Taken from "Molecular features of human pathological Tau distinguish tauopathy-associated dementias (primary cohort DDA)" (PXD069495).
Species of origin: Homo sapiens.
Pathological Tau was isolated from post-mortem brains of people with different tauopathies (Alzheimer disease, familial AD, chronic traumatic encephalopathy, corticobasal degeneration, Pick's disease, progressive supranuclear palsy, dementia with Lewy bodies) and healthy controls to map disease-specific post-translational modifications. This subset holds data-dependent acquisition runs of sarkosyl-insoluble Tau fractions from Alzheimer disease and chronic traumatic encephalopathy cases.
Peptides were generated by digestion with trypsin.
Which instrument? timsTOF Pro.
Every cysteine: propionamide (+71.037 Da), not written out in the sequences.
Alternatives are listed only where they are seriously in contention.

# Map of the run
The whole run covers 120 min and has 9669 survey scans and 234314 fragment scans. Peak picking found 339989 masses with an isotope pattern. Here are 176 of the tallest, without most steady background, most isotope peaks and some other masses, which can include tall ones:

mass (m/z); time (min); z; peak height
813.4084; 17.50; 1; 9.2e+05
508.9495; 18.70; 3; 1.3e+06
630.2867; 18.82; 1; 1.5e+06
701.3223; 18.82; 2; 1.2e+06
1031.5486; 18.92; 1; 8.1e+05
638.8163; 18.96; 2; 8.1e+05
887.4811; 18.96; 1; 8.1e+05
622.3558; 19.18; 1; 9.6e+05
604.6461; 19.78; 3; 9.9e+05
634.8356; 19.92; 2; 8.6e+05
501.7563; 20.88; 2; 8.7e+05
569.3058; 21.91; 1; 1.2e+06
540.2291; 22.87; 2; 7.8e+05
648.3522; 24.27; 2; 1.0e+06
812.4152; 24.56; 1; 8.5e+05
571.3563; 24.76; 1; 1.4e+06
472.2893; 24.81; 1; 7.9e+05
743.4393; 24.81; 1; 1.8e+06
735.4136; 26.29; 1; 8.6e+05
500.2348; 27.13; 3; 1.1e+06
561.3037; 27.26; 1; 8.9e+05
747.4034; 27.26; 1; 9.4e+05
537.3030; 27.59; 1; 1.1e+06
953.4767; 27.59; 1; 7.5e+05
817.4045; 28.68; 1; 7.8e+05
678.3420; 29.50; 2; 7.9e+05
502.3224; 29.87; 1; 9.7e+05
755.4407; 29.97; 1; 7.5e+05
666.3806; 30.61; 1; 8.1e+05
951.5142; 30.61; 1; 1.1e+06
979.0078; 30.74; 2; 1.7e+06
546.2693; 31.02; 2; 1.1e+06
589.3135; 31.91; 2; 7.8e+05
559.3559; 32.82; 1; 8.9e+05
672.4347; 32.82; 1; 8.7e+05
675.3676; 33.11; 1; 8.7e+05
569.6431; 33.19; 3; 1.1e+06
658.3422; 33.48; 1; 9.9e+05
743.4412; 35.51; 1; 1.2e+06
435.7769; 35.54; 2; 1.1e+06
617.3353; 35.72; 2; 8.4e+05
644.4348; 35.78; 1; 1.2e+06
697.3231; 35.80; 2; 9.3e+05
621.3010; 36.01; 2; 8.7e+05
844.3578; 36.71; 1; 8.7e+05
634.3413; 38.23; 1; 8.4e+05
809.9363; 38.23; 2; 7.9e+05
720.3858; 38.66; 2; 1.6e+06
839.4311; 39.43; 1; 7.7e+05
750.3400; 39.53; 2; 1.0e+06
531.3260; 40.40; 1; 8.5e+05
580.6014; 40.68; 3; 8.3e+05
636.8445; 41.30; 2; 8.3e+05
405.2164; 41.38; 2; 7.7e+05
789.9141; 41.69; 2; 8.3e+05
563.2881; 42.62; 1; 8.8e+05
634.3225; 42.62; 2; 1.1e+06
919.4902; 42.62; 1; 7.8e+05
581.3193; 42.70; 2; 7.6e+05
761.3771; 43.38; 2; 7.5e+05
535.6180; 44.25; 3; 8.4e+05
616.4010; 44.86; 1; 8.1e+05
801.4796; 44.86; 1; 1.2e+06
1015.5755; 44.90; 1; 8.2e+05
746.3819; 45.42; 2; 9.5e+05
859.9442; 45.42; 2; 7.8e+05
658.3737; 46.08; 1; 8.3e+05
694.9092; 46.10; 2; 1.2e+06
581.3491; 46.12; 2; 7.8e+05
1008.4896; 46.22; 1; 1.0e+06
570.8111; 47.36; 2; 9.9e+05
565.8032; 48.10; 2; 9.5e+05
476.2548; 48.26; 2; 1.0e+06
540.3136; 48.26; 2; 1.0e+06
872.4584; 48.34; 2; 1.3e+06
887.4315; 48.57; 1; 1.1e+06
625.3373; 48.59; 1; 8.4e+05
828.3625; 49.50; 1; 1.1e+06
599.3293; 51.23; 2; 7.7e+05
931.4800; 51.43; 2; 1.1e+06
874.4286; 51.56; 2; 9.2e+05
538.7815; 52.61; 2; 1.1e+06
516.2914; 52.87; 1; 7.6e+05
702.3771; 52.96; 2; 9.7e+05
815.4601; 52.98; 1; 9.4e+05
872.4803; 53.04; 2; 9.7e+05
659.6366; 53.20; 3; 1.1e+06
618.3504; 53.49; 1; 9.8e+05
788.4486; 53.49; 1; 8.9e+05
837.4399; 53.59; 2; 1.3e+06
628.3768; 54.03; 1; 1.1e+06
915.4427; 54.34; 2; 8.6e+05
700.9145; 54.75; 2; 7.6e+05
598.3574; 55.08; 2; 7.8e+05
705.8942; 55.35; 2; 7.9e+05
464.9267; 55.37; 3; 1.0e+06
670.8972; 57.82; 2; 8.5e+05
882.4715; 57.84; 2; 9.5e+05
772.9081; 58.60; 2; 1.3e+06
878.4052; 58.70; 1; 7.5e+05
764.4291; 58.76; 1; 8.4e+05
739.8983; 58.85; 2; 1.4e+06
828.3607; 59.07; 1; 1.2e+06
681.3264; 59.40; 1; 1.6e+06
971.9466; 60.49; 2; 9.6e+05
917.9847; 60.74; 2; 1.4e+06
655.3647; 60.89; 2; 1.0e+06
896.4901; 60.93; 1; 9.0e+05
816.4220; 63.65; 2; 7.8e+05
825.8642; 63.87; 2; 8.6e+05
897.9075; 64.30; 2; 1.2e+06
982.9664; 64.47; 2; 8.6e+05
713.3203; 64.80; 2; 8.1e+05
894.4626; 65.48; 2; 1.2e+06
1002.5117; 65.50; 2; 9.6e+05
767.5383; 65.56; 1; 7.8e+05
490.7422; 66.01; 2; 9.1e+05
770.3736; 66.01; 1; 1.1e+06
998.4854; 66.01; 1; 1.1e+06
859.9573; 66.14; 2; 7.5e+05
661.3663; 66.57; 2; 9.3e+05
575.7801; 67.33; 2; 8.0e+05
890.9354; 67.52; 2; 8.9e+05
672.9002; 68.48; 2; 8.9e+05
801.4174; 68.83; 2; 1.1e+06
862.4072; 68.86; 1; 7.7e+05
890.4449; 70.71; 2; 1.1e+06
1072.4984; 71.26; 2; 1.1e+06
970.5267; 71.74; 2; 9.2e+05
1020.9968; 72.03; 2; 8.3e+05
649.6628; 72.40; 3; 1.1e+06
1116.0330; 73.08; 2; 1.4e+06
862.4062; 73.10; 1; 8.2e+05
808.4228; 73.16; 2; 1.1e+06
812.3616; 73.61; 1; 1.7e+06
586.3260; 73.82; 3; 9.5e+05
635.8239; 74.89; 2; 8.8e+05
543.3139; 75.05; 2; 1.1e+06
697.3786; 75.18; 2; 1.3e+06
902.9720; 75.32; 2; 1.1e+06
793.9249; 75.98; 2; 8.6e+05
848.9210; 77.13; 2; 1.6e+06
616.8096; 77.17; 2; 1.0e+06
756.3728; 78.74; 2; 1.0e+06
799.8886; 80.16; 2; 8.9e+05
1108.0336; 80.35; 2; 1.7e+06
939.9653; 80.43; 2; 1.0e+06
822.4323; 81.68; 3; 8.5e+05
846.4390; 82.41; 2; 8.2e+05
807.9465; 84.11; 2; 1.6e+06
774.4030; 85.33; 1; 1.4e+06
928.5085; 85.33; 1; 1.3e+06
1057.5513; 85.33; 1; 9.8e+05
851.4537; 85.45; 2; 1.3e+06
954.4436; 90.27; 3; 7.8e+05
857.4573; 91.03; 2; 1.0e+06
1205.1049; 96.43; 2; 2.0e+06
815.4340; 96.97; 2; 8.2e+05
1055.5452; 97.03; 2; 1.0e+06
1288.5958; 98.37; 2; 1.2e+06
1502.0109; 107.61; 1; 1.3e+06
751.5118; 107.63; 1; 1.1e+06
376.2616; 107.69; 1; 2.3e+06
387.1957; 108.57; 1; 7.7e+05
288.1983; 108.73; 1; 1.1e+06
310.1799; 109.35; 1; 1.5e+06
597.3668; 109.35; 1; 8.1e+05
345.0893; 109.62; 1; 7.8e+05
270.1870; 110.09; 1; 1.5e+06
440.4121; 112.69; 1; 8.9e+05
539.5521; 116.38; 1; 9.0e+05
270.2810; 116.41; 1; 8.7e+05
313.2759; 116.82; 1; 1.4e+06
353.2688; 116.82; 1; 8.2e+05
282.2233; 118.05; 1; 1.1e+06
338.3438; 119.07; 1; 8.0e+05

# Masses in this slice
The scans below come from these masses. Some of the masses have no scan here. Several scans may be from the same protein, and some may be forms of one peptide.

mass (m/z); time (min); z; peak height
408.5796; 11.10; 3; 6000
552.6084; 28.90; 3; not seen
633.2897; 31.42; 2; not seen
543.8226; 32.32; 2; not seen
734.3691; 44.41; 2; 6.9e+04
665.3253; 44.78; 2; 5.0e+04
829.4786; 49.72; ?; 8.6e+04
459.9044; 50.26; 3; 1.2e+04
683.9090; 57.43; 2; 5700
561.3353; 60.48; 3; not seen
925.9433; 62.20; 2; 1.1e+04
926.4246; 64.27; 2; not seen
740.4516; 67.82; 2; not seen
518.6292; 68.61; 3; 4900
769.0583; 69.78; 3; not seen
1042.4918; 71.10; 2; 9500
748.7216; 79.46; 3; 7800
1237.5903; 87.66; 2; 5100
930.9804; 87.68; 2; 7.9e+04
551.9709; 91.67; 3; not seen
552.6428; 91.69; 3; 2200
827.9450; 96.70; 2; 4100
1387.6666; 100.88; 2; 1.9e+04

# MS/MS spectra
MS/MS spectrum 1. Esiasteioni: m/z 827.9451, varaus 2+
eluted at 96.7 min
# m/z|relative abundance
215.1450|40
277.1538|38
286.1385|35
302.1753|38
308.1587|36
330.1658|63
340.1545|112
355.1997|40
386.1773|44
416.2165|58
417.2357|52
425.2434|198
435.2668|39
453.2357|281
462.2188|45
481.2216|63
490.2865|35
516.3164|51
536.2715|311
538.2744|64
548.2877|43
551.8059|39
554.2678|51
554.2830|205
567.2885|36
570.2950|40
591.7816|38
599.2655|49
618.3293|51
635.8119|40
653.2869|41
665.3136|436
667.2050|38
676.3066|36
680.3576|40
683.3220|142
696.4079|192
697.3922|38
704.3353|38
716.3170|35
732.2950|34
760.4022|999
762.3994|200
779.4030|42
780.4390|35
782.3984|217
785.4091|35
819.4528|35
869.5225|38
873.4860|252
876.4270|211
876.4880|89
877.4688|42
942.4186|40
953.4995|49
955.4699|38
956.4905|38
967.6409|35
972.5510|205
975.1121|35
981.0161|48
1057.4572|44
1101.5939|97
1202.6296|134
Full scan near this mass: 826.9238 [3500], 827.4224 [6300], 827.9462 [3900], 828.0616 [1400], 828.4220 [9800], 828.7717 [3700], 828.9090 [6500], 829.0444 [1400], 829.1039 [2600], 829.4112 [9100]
Possible peptides:
- [-17.0265]-QEVITEVIPM[+15.9949]LEVR: very high, 99%
From: Syntaxin-binding protein 5 (STXBP5, Q5T5C0)
Fragment matches:
internal TEV	330.1658
b3	340.1545
b4	453.2357
y4	516.3164
b5-H2O	536.2715
b5	554.2830
b6-H2O	665.3136
b6	683.3220
y6-CH4SO	696.4079
y6	760.4022
b7	782.3984
y7	873.4860
b8-H2O	877.4688
y8	972.5510
y9	1101.5939
y10	1202.6296

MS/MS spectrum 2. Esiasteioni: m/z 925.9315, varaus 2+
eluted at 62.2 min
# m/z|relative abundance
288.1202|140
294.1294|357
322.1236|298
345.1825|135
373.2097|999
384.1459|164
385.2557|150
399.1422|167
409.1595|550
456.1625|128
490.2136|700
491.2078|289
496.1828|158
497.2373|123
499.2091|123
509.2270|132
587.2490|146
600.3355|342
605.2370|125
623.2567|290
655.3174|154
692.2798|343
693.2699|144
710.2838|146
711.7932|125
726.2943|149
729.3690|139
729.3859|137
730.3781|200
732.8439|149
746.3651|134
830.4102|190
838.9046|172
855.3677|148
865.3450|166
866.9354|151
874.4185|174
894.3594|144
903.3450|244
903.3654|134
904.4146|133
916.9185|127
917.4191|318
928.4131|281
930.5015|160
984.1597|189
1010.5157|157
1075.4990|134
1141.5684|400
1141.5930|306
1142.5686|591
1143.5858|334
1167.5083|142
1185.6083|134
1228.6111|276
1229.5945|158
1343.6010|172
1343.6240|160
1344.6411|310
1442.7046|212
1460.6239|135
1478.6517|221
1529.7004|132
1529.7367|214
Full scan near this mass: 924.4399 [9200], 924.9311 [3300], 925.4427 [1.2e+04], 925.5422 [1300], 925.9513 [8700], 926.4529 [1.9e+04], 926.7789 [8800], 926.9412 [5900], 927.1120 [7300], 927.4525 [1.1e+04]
Possible peptides:
- CFSVDSPDSLENIPEK: very high, 99%
From: Rho-related GTP-binding protein RhoB (RHOB, P62745)
Fragment matches:
a2	294.1294
b2	322.1236
y3	373.2097
b3	409.1595
b4-H2O	490.2136
y5	600.3355
b5-H2O	605.2370
b5	623.2567
b6-H2O	692.2798
b6	710.2838
y6	729.3859
y15++	838.9046
prec-H2O++	916.9185
prec-NH3++	917.4191
y10	1141.5684
y11	1228.6111
y12	1343.6240
y13	1442.7046
b13-H2O	1460.6239
b13	1478.6517
y14	1529.7367

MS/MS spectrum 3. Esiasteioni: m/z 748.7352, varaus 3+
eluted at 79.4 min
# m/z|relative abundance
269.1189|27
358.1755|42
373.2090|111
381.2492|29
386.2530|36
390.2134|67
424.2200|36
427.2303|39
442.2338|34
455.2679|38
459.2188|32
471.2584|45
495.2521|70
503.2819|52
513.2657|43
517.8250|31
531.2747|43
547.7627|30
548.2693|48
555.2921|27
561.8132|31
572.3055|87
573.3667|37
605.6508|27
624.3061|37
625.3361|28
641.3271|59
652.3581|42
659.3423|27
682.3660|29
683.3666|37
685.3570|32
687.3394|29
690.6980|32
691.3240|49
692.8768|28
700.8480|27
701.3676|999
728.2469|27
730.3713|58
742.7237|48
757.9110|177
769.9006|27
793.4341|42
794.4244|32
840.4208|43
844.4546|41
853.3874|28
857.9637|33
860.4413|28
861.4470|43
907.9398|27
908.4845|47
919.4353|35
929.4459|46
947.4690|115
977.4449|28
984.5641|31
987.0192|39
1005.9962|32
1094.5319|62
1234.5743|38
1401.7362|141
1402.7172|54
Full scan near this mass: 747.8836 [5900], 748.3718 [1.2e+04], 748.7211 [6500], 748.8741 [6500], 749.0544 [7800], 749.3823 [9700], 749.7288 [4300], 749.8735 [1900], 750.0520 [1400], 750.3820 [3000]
Possible peptides:
- ASLTGTQALPPLFSLGYHQSR: very high, 99%
From: Neutral alpha-glucosidase AB (GANAB, Q14697)
Fragment matches:
internal GTQA	358.1755
b4	373.2090
y3	390.2134
internal PPLF	455.2679
a6	503.2819
b6-H2O	513.2657
b6	531.2747
y9++	547.7627
b7-H2O	641.3271
b7	659.3423
y12++	701.3676
b8	730.3713
prec-H2O+++	742.7237
y13++	757.9110
y14++	793.4341
y7	860.4413
y8-H2O	929.4459
y8	947.4690
y18++	987.0192
y9	1094.5319
y12	1401.7362

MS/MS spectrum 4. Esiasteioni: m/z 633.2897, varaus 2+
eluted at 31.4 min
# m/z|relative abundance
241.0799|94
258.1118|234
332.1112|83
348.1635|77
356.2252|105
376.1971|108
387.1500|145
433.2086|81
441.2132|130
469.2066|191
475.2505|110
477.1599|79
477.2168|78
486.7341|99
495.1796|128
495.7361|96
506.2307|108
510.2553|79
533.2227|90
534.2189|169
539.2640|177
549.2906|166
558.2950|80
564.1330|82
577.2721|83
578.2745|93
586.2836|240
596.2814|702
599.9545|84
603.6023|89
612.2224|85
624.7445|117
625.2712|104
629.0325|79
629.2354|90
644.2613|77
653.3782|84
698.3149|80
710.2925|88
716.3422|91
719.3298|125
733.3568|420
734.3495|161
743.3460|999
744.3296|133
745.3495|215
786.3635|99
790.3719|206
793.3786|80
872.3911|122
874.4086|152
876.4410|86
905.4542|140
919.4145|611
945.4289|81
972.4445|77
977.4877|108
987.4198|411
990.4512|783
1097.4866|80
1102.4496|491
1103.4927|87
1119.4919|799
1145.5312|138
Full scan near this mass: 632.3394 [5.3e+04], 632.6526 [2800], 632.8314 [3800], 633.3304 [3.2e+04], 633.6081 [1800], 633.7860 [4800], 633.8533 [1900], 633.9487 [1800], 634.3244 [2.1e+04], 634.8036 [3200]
Possible peptides: unknown

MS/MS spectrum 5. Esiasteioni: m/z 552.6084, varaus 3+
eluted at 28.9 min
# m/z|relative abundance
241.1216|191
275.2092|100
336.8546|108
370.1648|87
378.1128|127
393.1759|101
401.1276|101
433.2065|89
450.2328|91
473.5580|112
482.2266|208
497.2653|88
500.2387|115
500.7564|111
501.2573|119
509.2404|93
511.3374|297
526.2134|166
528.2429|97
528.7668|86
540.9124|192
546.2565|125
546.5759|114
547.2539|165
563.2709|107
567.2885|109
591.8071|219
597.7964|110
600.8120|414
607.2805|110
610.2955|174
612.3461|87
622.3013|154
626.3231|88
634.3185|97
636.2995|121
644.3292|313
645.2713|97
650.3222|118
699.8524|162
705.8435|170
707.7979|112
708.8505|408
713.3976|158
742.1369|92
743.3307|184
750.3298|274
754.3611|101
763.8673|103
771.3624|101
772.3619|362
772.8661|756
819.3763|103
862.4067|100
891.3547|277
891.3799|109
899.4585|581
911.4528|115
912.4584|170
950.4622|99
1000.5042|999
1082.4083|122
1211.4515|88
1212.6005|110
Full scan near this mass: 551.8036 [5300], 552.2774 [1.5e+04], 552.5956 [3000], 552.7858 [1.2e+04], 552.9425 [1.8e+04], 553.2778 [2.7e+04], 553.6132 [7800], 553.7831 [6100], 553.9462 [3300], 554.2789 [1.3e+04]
Possible peptides: no confident match

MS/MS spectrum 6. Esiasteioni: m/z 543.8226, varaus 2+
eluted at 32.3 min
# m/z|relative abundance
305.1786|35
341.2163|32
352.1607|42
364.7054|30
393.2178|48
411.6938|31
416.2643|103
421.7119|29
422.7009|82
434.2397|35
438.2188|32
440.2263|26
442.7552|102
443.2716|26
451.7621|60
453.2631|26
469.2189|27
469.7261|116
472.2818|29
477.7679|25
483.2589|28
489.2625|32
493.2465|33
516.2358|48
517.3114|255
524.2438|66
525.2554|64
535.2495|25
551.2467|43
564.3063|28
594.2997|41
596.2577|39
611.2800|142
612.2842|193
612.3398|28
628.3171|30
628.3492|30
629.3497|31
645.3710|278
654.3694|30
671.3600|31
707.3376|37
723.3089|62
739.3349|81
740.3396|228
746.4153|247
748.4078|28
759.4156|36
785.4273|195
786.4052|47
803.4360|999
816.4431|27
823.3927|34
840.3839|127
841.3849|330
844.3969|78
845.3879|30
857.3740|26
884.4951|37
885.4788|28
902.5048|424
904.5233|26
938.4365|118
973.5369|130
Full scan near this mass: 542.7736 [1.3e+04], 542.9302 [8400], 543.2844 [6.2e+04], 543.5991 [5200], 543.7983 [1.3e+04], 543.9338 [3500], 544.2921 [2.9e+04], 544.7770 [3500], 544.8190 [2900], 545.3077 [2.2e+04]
Possible peptides:
- LAVGTQTGALR: very high, 99%
From: Syntaxin-binding protein 5 (STXBP5, Q5T5C0)
Fragment matches:
b4	341.2163
y7-H2O++	364.7054
y8-H2O++	393.2178
y4	416.2643
y9-H2O++	442.7552
y9++	451.7621
y5	517.3114
y6-NH3	628.3492
y6	645.3710
b7	671.3600
y7	746.4153
y8-H2O	785.4273
y8-NH3	786.4052
y8	803.4360
y9-H2O	884.4951
y9-NH3	885.4788
y9	902.5048
y10	973.5369

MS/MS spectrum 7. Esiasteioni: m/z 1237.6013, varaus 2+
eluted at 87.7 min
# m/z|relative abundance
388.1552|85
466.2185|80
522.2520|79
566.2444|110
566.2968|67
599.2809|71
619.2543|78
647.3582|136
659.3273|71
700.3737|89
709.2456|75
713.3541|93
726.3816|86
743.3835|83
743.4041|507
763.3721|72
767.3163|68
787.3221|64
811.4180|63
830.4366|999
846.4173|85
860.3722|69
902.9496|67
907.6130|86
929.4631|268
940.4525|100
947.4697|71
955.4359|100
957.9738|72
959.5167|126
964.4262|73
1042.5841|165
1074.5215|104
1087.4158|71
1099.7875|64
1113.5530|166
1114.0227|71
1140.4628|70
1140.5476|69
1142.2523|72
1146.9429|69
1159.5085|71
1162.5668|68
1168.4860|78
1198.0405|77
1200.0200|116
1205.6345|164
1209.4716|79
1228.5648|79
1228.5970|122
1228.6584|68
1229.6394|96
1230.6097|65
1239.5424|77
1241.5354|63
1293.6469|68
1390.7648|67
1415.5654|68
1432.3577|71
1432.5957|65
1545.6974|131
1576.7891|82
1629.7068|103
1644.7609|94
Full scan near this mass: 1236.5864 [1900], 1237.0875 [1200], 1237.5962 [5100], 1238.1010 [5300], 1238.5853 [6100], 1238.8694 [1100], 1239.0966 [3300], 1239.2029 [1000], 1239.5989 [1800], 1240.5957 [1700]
Possible peptides:
- TFCFTNN[+0.9840]GQALYLVSPTEIQR: low, 55%
From: Syntaxin-binding protein 5 (STXBP5, Q5T5C0), if the peptide is right
Fragment matches:
y6-NH3	726.3816
y6	743.4041
b6-H2O	767.3163
y7	830.4366
y9	1042.5841
y19++	1113.5530
y10	1205.6345
prec-H2O++	1228.5970
b12-NH3	1415.5654
b12	1432.5957
b13	1545.6974
b14	1644.7609

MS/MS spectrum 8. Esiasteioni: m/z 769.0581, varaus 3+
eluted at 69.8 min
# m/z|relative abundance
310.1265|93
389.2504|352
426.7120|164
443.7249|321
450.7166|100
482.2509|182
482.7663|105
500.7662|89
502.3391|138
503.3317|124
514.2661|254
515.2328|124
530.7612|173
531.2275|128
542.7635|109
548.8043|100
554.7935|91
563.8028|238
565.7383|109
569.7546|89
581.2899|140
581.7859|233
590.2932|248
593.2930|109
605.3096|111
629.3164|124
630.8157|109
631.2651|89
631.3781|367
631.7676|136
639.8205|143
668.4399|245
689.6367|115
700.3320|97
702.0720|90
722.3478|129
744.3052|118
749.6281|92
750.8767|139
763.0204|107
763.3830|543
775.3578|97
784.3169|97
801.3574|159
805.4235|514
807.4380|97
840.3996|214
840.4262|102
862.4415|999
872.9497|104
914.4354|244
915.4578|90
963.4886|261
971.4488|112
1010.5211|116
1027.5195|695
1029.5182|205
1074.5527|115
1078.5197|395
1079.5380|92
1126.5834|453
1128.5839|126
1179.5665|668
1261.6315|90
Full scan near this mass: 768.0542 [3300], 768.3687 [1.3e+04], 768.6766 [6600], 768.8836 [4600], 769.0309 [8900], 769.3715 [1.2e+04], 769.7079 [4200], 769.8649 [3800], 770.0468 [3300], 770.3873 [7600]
Possible peptides:
- SAQFEHTLLVTDTGCEILTR: very high, 99%
From: Methionine aminopeptidase 1 (METAP1, P53582)
Fragment matches:
y3	389.2504
y8++	482.2509
y4	502.3391
b9++	514.2661
y9-H2O++	530.7612
b10-H2O++	554.7935
b10++	563.8028
y10-H2O++	581.2899
y10++	590.2932
b11-H2O++	605.3096
y11-H2O++	630.8157
y5	631.3781
y11++	639.8205
b13++	722.3478
b14++	750.8767
prec-NH3+++	763.3830
b7-NH3	784.3169
b7	801.3574
y6	805.4235
y7	862.4415
b8	914.4354
y8	963.4886
b9	1027.5195
y9	1078.5197
b10	1126.5834
y10	1179.5665
y11-NH3	1261.6315

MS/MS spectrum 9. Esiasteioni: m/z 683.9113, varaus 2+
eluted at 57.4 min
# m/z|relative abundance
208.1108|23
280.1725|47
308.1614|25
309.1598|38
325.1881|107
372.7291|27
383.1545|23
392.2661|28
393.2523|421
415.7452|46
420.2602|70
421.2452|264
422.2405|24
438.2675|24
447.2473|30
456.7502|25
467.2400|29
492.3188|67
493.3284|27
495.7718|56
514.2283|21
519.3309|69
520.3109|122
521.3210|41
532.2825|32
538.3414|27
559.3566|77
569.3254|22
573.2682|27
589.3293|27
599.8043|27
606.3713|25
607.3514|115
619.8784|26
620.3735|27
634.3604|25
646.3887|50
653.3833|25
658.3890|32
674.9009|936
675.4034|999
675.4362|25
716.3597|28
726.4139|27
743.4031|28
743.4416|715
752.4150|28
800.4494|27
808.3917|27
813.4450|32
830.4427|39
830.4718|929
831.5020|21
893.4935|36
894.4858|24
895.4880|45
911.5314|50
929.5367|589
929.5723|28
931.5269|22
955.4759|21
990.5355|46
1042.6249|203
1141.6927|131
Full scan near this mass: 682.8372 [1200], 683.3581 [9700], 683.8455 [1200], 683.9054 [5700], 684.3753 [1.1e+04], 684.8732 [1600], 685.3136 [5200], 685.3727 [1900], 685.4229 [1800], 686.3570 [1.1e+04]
Possible peptides:
- QPVIVSPSGTILR: very high, 99%
From: Syntaxin-binding protein 5 (STXBP5, Q5T5C0)
Fragment matches:
b2-H2O	208.1108
b3-NH3	308.1614
b3	325.1881
y8++	415.7452
b4-H2O	420.2602
b4-NH3	421.2452
b4	438.2675
b5-H2O	519.3309
b5-NH3	520.3109
y5	559.3566
internal PSGTIL	569.3254
b6-NH3	607.3514
y12++	619.8784
y6	646.3887
prec-H2O++	674.9009
prec-H2O++ isotope	675.4034
y7-NH3	726.4139
y7	743.4416
y8-NH3	813.4450
y8	830.4718
y9-H2O	911.5314
y9	929.5367
y10	1042.6249
y11	1141.6927

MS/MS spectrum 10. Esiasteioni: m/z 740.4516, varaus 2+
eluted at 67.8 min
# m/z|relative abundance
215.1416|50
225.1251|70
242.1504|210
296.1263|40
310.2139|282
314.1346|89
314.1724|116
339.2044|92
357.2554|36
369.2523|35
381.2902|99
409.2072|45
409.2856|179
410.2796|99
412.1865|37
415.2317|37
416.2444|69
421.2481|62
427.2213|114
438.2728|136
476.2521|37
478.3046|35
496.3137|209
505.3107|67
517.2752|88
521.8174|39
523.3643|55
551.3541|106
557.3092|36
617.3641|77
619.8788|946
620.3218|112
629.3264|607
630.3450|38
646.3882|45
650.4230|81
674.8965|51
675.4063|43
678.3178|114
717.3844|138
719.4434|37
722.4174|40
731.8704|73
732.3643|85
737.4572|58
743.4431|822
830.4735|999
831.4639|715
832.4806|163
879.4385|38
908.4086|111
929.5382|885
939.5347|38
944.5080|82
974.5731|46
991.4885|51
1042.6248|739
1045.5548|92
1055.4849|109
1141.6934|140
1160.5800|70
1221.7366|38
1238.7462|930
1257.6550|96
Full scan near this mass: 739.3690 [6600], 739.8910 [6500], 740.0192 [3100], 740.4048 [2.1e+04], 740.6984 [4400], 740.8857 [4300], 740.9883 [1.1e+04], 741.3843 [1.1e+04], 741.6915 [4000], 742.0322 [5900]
Relative to scan 9, this peptide measures about 113.08 Da heavier. Recurring here: scan 9's y6, y7, y8, y9, y10, y11 and y12++. Shifted by that mass: scan 9's b3 to 438.2728 (b4 here), b4 to 551.3541 (b5 here).
Possible peptides:
- LQPVIVSPSGTILR: very high, 99%
From: Syntaxin-binding protein 5 (STXBP5, Q5T5C0)
Fragment matches:
b2-NH3	225.1251
b2	242.1504
internal PVI	310.2139
b3	339.2044
a4	410.2796
b4-NH3	421.2481
b4	438.2728
internal PVIVS	496.3137
y10++	521.8174
a5	523.3643
b5	551.3541
y12++	619.8788
y6	646.3882
b6	650.4230
y13-H2O++	674.8965
b7-H2O	719.4434
b7	737.4572
y7	743.4431
y8	830.4735
y9	929.5382
y10	1042.6248
y11	1141.6934
y12	1238.7462

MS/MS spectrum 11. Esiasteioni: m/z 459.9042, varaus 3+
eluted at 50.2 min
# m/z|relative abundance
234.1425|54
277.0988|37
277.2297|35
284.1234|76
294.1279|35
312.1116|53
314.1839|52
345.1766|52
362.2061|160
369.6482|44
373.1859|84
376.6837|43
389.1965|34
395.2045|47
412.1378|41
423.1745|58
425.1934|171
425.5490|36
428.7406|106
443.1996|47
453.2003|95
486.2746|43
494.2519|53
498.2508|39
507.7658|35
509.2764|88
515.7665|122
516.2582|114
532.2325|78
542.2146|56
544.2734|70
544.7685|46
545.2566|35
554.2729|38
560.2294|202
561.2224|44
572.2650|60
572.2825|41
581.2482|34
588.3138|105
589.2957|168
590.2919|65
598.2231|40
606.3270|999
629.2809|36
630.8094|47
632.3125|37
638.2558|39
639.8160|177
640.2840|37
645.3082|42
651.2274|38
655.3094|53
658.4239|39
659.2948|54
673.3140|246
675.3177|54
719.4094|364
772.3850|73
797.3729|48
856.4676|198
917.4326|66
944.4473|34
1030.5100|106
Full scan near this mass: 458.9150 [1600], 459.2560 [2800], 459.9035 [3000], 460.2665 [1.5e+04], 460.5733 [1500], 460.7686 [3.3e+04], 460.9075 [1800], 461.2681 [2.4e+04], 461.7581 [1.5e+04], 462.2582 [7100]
Possible peptides:
- VTFCHLPFQSK: very high, 99%
From: Syntaxin-binding protein 5 (STXBP5, Q5T5C0)
Fragment matches:
y2	234.1425
internal CH	312.1116
y3-NH3	345.1766
y3	362.2061
internal PFQ	373.1859
y7++	428.7406
internal LPFQ	486.2746
y4	509.2764
y8++	515.7665
internal TFCH	560.2294
internal FCHL	572.2650
y5-H2O	588.3138
y9++	589.2957
y5	606.3270
y10-H2O++	630.8094
y10++	639.8160
b5	659.2948
y6	719.4094
b6	772.3850
y7	856.4676
y8	1030.5100

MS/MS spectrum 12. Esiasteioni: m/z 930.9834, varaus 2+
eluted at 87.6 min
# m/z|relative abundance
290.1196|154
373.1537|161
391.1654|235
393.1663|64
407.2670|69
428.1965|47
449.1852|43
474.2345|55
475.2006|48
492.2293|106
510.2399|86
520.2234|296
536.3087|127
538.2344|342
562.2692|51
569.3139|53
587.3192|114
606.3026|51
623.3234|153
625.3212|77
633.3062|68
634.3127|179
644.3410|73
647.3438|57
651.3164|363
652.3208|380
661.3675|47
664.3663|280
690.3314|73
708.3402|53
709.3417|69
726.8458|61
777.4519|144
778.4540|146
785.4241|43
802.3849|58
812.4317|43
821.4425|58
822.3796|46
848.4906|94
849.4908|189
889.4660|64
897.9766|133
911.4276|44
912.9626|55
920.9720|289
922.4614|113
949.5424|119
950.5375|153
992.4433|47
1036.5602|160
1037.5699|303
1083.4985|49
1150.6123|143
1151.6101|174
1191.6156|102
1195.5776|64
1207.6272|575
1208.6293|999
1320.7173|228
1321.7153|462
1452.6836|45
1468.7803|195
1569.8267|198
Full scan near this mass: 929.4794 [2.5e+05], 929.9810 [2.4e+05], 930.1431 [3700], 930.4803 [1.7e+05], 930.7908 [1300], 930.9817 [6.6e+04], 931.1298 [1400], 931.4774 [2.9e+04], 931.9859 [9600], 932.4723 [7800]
Possible peptides: no confident match
Some peaks fit a peptide that may have been co-isolated: MSATFIGNSTAIQELFK, 2+, precursor 929.47. Ions: b3 290.1196, b4 391.1654, y3 407.2670, y4 536.3087, b5 538.2344, b6 651.3164, y5 664.3663, b7 708.3402, y6 777.4519, b8 822.3796, y7 848.4906, y9 1036.5602, y10 1150.6123, y11 1207.6272, y12 1320.7173

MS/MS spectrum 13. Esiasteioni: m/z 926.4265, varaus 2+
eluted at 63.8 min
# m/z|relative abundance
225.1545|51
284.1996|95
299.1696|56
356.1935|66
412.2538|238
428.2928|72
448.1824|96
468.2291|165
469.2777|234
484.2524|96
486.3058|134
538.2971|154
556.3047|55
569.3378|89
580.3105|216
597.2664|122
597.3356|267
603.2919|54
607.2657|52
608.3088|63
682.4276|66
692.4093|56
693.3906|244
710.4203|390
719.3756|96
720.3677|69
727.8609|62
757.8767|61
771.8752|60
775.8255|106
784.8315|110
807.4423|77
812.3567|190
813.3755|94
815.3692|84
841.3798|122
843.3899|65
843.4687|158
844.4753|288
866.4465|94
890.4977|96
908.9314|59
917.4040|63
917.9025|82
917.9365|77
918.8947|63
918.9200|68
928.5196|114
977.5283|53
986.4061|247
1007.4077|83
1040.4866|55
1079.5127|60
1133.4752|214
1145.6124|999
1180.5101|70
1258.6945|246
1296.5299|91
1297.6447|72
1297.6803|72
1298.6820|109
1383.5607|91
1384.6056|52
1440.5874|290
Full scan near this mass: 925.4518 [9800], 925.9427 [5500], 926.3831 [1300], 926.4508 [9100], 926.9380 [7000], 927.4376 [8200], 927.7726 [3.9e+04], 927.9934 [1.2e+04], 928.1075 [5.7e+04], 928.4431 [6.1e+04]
Possible peptides:
- LGIQGSYFCSQECFK: very high, 99%
From: Methionine aminopeptidase 1 (METAP1, P53582)
Fragment matches:
b3	284.1996
internal GIQ	299.1696
internal GIQG	356.1935
b4	412.2538
y3	468.2291
b5	469.2777
b6-H2O	538.2971
b6	556.3047
y4	597.2664
b7	719.3756
y12-H2O++	775.8255
y12++	784.8315
y6	812.3567
y13++	841.3798
b8	866.4465
prec-H2O++	917.4040
prec-NH3++	917.9025
y7	986.4061
b9	1040.4866
y8	1133.4752
y9	1296.5299
y10	1383.5607
b12	1384.6056
y11	1440.5874

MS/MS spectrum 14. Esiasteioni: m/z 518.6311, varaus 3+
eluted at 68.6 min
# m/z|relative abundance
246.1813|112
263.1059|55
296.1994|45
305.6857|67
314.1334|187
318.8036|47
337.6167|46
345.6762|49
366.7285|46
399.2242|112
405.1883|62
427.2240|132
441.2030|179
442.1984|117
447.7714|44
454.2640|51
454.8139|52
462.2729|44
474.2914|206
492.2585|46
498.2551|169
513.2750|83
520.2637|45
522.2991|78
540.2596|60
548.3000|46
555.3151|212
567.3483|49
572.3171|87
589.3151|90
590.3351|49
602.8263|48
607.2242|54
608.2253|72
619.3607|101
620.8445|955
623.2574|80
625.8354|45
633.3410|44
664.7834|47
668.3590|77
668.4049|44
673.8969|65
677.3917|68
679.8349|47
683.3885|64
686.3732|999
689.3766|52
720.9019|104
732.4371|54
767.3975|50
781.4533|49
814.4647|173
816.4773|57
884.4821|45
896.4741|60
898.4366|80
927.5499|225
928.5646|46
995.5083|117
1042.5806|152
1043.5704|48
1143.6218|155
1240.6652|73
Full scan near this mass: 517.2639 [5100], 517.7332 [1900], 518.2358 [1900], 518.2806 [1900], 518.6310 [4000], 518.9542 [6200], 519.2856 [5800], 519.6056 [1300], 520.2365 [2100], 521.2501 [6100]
Possible peptides:
- LSLPTDLKPDLDVK: very high, 99%
From: Syntaxin-binding protein 5 (STXBP5, Q5T5C0)
Fragment matches:
y2	246.1813
b3-H2O	296.1994
internal PTD	314.1334
y7-NH3++	399.2242
internal DLKP	454.2640
y4	474.2914
y9-NH3++	513.2750
internal PTDLK	555.3151
y10++	572.3171
y5	589.3151
y11++	620.8445
y6-H2O	668.3590
y12++	677.3917
y6	686.3732
y13++	720.9019
y7	814.4647
y8	927.5499
y9	1042.5806
y10	1143.6218
y11	1240.6652

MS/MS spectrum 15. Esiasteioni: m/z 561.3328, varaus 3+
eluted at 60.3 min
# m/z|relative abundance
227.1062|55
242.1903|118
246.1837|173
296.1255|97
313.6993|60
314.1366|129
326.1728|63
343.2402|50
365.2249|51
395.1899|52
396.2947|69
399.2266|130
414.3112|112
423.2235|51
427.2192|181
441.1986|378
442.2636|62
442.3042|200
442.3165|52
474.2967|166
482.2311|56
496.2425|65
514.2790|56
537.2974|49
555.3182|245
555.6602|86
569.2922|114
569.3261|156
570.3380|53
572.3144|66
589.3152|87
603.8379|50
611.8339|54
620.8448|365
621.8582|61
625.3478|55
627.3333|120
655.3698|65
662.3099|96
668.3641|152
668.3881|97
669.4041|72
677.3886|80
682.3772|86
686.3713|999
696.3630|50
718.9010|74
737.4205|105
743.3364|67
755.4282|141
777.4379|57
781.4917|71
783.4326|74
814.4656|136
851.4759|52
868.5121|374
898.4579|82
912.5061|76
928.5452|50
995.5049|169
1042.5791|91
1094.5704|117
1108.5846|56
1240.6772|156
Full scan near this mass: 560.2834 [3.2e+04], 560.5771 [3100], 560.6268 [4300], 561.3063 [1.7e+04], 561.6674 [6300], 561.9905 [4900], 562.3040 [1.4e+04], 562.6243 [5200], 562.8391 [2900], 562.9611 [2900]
Against scan 14, the neutral mass is about 128.11 Da heavier. Recurring here: scan 14's y5, y6, y7, y9, y10++, y11, y11++ and y12++.
Possible peptides:
- KLSLPTDLKPDLDVK: very high, 99%
From: Syntaxin-binding protein 5 (STXBP5, Q5T5C0)
Fragment matches:
b2	242.1903
y2	246.1837
internal PTD-H2O	296.1255
internal PTD	314.1366
internal PDL	326.1728
y7-NH3++	399.2266
internal LPTD	427.2192
internal PDLD	441.1986
b4	442.3042
y4	474.2967
prec-H2O+++	555.3182
prec-NH3+++	555.6602
y10++	572.3144
y5	589.3152
y11-H2O++	611.8339
y11++	620.8448
y6-H2O	668.3641
y12-H2O++	668.3881
y12++	677.3886
y6	686.3713
b13++	718.9010
b7-H2O	737.4205
b7	755.4282
y14++	777.4379
y7	814.4656
b8-NH3	851.4759
b8	868.5121
y9	1042.5791
y11	1240.6772

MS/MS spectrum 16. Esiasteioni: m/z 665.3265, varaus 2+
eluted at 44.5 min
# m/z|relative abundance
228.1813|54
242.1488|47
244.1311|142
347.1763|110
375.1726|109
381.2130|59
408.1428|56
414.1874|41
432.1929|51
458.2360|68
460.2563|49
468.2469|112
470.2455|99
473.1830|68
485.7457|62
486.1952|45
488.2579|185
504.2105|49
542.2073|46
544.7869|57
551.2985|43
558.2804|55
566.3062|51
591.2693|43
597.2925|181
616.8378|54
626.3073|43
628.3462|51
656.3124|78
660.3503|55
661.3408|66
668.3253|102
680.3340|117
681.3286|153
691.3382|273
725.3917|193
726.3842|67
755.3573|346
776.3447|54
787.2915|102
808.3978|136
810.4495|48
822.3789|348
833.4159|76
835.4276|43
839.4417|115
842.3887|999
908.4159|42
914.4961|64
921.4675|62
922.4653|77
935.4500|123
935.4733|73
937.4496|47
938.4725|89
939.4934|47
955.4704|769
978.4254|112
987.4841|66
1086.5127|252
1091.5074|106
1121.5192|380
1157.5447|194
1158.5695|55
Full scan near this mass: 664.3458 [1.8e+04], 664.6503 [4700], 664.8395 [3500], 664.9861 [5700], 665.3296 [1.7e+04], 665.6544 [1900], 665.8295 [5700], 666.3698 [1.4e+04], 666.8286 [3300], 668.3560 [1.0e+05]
Possible peptides:
- TAAMLSSAESFSK: very high, 99%
From: Syntaxin-binding protein 5 (STXBP5, Q5T5C0)
Fragment matches:
b3	244.1311
a4	347.1763
b4	375.1726
y3	381.2130
a5	460.2563
y4	468.2469
b5-H2O	470.2455
b5	488.2579
y5	597.2925
prec-H2O++	656.3124
y6	668.3253
y7	755.3573
y8	842.3887
y9-H2O	937.4496
y9	955.4704
y10	1086.5127
y11	1157.5447

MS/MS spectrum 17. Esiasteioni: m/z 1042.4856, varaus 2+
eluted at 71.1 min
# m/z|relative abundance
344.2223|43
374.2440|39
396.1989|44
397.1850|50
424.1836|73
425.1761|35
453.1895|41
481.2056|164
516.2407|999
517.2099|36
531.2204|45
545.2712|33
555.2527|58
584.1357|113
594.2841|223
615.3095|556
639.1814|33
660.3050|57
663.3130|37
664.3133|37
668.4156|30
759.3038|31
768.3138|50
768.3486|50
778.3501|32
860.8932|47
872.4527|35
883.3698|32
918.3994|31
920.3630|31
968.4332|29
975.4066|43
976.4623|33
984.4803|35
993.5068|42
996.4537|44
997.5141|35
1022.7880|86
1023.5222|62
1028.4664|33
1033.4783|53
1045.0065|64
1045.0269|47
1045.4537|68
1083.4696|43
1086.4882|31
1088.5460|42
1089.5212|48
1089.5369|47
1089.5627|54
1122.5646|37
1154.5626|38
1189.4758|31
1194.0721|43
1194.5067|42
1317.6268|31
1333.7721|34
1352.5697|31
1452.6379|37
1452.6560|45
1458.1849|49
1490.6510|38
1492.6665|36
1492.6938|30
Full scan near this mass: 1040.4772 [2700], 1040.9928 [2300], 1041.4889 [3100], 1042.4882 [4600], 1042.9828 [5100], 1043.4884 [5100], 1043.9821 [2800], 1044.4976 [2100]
Possible peptides:
- [-17.0265]-QPSGAGLCDISEGTVVPEDR: very high, 99%
From: Syntaxin-binding protein 5 (STXBP5, Q5T5C0)
Fragment matches:
b5	424.1836
b6	481.2056
y4	516.2407
b7	594.2841
y5	615.3095
b8	768.3486
y8	872.4527
b9	883.3698
y9-NH3	984.4803
b10	996.4537
prec-H2O++	1033.4783
b11	1083.4696
b12-H2O	1194.5067
b14-H2O	1352.5697
b15-NH3	1452.6379
y13	1490.6510

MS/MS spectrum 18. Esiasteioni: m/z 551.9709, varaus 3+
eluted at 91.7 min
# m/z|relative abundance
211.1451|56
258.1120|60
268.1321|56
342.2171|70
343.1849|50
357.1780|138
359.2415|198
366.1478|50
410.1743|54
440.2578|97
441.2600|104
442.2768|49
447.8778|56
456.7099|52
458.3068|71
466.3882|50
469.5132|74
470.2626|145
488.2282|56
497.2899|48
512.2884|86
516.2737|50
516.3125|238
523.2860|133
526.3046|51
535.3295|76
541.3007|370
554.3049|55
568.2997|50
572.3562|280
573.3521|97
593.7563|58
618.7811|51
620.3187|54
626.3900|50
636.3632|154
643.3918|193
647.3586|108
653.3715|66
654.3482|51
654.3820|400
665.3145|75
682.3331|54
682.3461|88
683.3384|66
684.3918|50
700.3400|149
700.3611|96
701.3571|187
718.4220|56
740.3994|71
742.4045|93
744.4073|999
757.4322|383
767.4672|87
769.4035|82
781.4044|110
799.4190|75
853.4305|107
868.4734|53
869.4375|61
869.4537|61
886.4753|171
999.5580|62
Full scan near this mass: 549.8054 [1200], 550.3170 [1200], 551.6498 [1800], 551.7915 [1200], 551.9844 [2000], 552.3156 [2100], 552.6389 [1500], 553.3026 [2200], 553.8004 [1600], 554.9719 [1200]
Possible peptides: unassigned

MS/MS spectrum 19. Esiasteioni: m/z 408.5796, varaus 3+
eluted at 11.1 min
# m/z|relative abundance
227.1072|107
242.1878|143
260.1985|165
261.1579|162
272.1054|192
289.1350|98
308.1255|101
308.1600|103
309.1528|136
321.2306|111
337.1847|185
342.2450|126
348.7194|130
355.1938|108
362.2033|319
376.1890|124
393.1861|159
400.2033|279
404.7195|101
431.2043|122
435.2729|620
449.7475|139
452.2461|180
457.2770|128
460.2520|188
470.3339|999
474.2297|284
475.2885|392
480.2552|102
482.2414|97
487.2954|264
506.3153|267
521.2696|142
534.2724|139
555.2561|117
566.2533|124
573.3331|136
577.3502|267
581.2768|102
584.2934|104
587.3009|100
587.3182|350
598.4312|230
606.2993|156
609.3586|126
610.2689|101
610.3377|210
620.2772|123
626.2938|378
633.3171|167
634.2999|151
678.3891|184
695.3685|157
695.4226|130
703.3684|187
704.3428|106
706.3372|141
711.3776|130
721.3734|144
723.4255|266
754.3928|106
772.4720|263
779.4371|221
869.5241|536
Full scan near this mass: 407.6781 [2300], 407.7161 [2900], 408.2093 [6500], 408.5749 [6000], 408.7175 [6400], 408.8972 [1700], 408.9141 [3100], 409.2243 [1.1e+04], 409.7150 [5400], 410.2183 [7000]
Possible peptides:
- KPEPCKPILK: very high, 99%
From: Syntaxin-binding protein 5 (STXBP5, Q5T5C0)
Fragment matches:
y2-H2O	242.1878
y2	260.1985
b3-H2O	337.1847
b3	355.1938
internal PCK	400.2033
y7++	435.2729
b4	452.2461
y4	470.3339
y5	598.4312
internal PCKPI	610.3377
b5	626.2938
internal PCKPIL	723.4255
b6	754.3928
y6	772.4720
y7	869.5241

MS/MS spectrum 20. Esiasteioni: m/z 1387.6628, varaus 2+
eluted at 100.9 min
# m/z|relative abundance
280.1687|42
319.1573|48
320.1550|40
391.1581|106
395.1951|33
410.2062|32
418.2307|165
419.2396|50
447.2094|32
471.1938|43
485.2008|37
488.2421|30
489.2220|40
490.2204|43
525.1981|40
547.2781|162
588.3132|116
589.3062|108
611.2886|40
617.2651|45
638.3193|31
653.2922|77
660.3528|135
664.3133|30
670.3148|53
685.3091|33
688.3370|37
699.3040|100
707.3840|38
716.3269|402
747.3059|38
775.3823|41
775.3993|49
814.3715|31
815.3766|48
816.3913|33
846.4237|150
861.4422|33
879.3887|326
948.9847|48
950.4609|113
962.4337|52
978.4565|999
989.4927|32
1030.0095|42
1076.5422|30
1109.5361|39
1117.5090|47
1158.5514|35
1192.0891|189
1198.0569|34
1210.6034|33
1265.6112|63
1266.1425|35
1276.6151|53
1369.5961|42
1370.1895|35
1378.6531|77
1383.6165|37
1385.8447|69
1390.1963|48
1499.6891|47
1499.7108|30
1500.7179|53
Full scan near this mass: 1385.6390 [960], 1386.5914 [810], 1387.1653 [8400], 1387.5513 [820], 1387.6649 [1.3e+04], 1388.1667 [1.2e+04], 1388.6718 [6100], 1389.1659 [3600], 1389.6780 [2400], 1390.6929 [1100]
Possible peptides:
- DQFPEVYVPTVFENYVADIEVDGK selected as M+1: high, 90%
From: Transforming protein RhoA (RHOA, P61586)
Fragment matches:
y3	319.1573
b3	391.1581
y4	418.2307
b4-NH3	471.1938
y5	547.2781
b5	617.2651
y6	660.3528
b6-NH3	699.3040
b6	716.3269
y7	775.3823
y8	846.4237
b7	879.3887
a8	950.4609
b8	978.4565
b10-H2O	1158.5514
y21++	1192.0891
y22++	1265.6112
prec-NH3++	1378.6531

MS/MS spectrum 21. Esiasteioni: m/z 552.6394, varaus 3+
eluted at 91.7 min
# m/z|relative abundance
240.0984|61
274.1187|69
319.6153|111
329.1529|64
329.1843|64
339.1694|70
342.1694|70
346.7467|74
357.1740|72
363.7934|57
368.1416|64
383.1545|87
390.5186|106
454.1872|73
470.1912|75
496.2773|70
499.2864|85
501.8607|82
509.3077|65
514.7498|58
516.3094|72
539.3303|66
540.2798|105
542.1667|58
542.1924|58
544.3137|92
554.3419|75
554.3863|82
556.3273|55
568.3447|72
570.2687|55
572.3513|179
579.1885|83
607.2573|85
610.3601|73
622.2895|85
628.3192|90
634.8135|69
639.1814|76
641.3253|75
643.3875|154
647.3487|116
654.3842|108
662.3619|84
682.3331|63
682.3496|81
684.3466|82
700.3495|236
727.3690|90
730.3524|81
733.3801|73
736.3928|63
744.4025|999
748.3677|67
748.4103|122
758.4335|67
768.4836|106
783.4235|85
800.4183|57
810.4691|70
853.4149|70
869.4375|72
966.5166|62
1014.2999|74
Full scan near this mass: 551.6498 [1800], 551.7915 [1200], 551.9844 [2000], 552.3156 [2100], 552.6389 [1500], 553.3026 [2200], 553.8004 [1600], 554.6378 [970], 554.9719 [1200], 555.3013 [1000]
Possible peptides:
- QEVITEVIPMLEVR: high, 90%
From: Syntaxin-binding protein 5 (STXBP5, Q5T5C0)
Fragment matches:
b2-H2O	240.0984
b3	357.1740
y4-NH3	499.2864
y4	516.3094
y5	647.3487
b6-H2O	682.3331
b6	700.3495
y6-NH3	727.3690
y6	744.4025

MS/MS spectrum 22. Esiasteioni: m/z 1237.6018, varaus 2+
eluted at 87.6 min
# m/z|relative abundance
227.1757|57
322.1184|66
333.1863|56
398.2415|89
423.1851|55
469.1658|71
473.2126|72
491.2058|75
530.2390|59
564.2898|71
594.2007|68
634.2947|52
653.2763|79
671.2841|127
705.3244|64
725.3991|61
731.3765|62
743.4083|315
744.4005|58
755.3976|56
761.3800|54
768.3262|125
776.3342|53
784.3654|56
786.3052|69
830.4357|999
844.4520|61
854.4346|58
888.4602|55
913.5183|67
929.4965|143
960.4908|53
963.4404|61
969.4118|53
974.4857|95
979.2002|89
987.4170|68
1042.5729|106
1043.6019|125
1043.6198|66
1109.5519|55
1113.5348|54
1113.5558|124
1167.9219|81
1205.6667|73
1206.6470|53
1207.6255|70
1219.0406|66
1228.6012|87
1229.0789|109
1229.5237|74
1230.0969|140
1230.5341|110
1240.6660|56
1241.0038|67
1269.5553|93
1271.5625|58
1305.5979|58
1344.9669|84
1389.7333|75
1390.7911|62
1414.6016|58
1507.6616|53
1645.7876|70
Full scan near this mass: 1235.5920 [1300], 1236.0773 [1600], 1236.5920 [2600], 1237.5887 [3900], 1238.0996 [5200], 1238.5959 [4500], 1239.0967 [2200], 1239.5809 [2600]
Possible peptides:
- TFCFTNN[+0.9840]GQALYLVSPTEIQR: low, 50%
- TFCFTN[+0.9840]NGQALYLVSPTEIQR: very low, 35%
Localization is not certain.
From: Syntaxin-binding protein 5 (STXBP5, Q5T5C0)
Fragment matches, taking the likeliest candidate:
b5-H2O	653.2763
b5	671.2841
y6-H2O	725.3991
y6	743.4083
y7	830.4357
y8	929.4965
y9	1042.5729
y19++	1113.5558
y10	1205.6667
prec-H2O++	1228.6012
prec-NH3++	1229.0789
b11	1269.5553
b12-H2O	1414.6016

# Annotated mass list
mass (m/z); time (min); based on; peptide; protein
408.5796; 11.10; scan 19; KPEPCKPILK; STXBP5
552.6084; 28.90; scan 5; unlabelled; -
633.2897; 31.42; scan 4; unlabelled; -
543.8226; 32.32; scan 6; LAVGTQTGALR; STXBP5
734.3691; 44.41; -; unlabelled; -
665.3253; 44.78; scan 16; TAAMLSSAESFSK; STXBP5
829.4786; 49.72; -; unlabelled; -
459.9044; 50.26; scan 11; VTFCHLPFQSK; STXBP5
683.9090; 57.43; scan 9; QPVIVSPSGTILR; STXBP5
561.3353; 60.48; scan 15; KLSLPTDLKPDLDVK; STXBP5
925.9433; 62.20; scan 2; CFSVDSPDSLENIPEK; RHOB
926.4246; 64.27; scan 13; LGIQGSYFCSQECFK; METAP1
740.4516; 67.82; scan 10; LQPVIVSPSGTILR; STXBP5
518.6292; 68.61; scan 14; LSLPTDLKPDLDVK; STXBP5
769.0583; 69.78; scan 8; SAQFEHTLLVTDTGCEILTR; METAP1
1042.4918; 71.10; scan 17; [-17.0265]-QPSGAGLCDISEGTVVPEDR; STXBP5
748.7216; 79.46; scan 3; ASLTGTQALPPLFSLGYHQSR; GANAB
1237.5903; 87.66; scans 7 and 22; TFCFTNN[+0.9840]GQALYLVSPTEIQR (uncertain); STXBP5, if the peptide is right
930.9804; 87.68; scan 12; unlabelled; -
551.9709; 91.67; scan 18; unlabelled; -
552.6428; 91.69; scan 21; QEVITEVIPMLEVR; STXBP5
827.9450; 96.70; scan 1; [-17.0265]-QEVITEVIPM[+15.9949]LEVR; STXBP5
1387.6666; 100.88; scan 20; DQFPEVYVPTVFENYVADIEVDGK selected as M+1; RHOA

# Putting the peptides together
- Scans 1, 6, 9, 10, 11, 14, 15, 16, 17, 19, 21 and 22: 11 peptides of Syntaxin-binding protein 5 (STXBP5, Q5T5C0). These scans cover residues 72-82, 145-155, 288-297, 533-546, 690-709, 757-771, 840-853, 995-1015 and 1122-1134 of its 1151 residues. Scan 7 may belong here too.
- Scans 8 and 13: 2 peptides of Methionine aminopeptidase 1 (METAP1, P53582). These scans cover residues 28-42 and 354-373 of its 386 residues.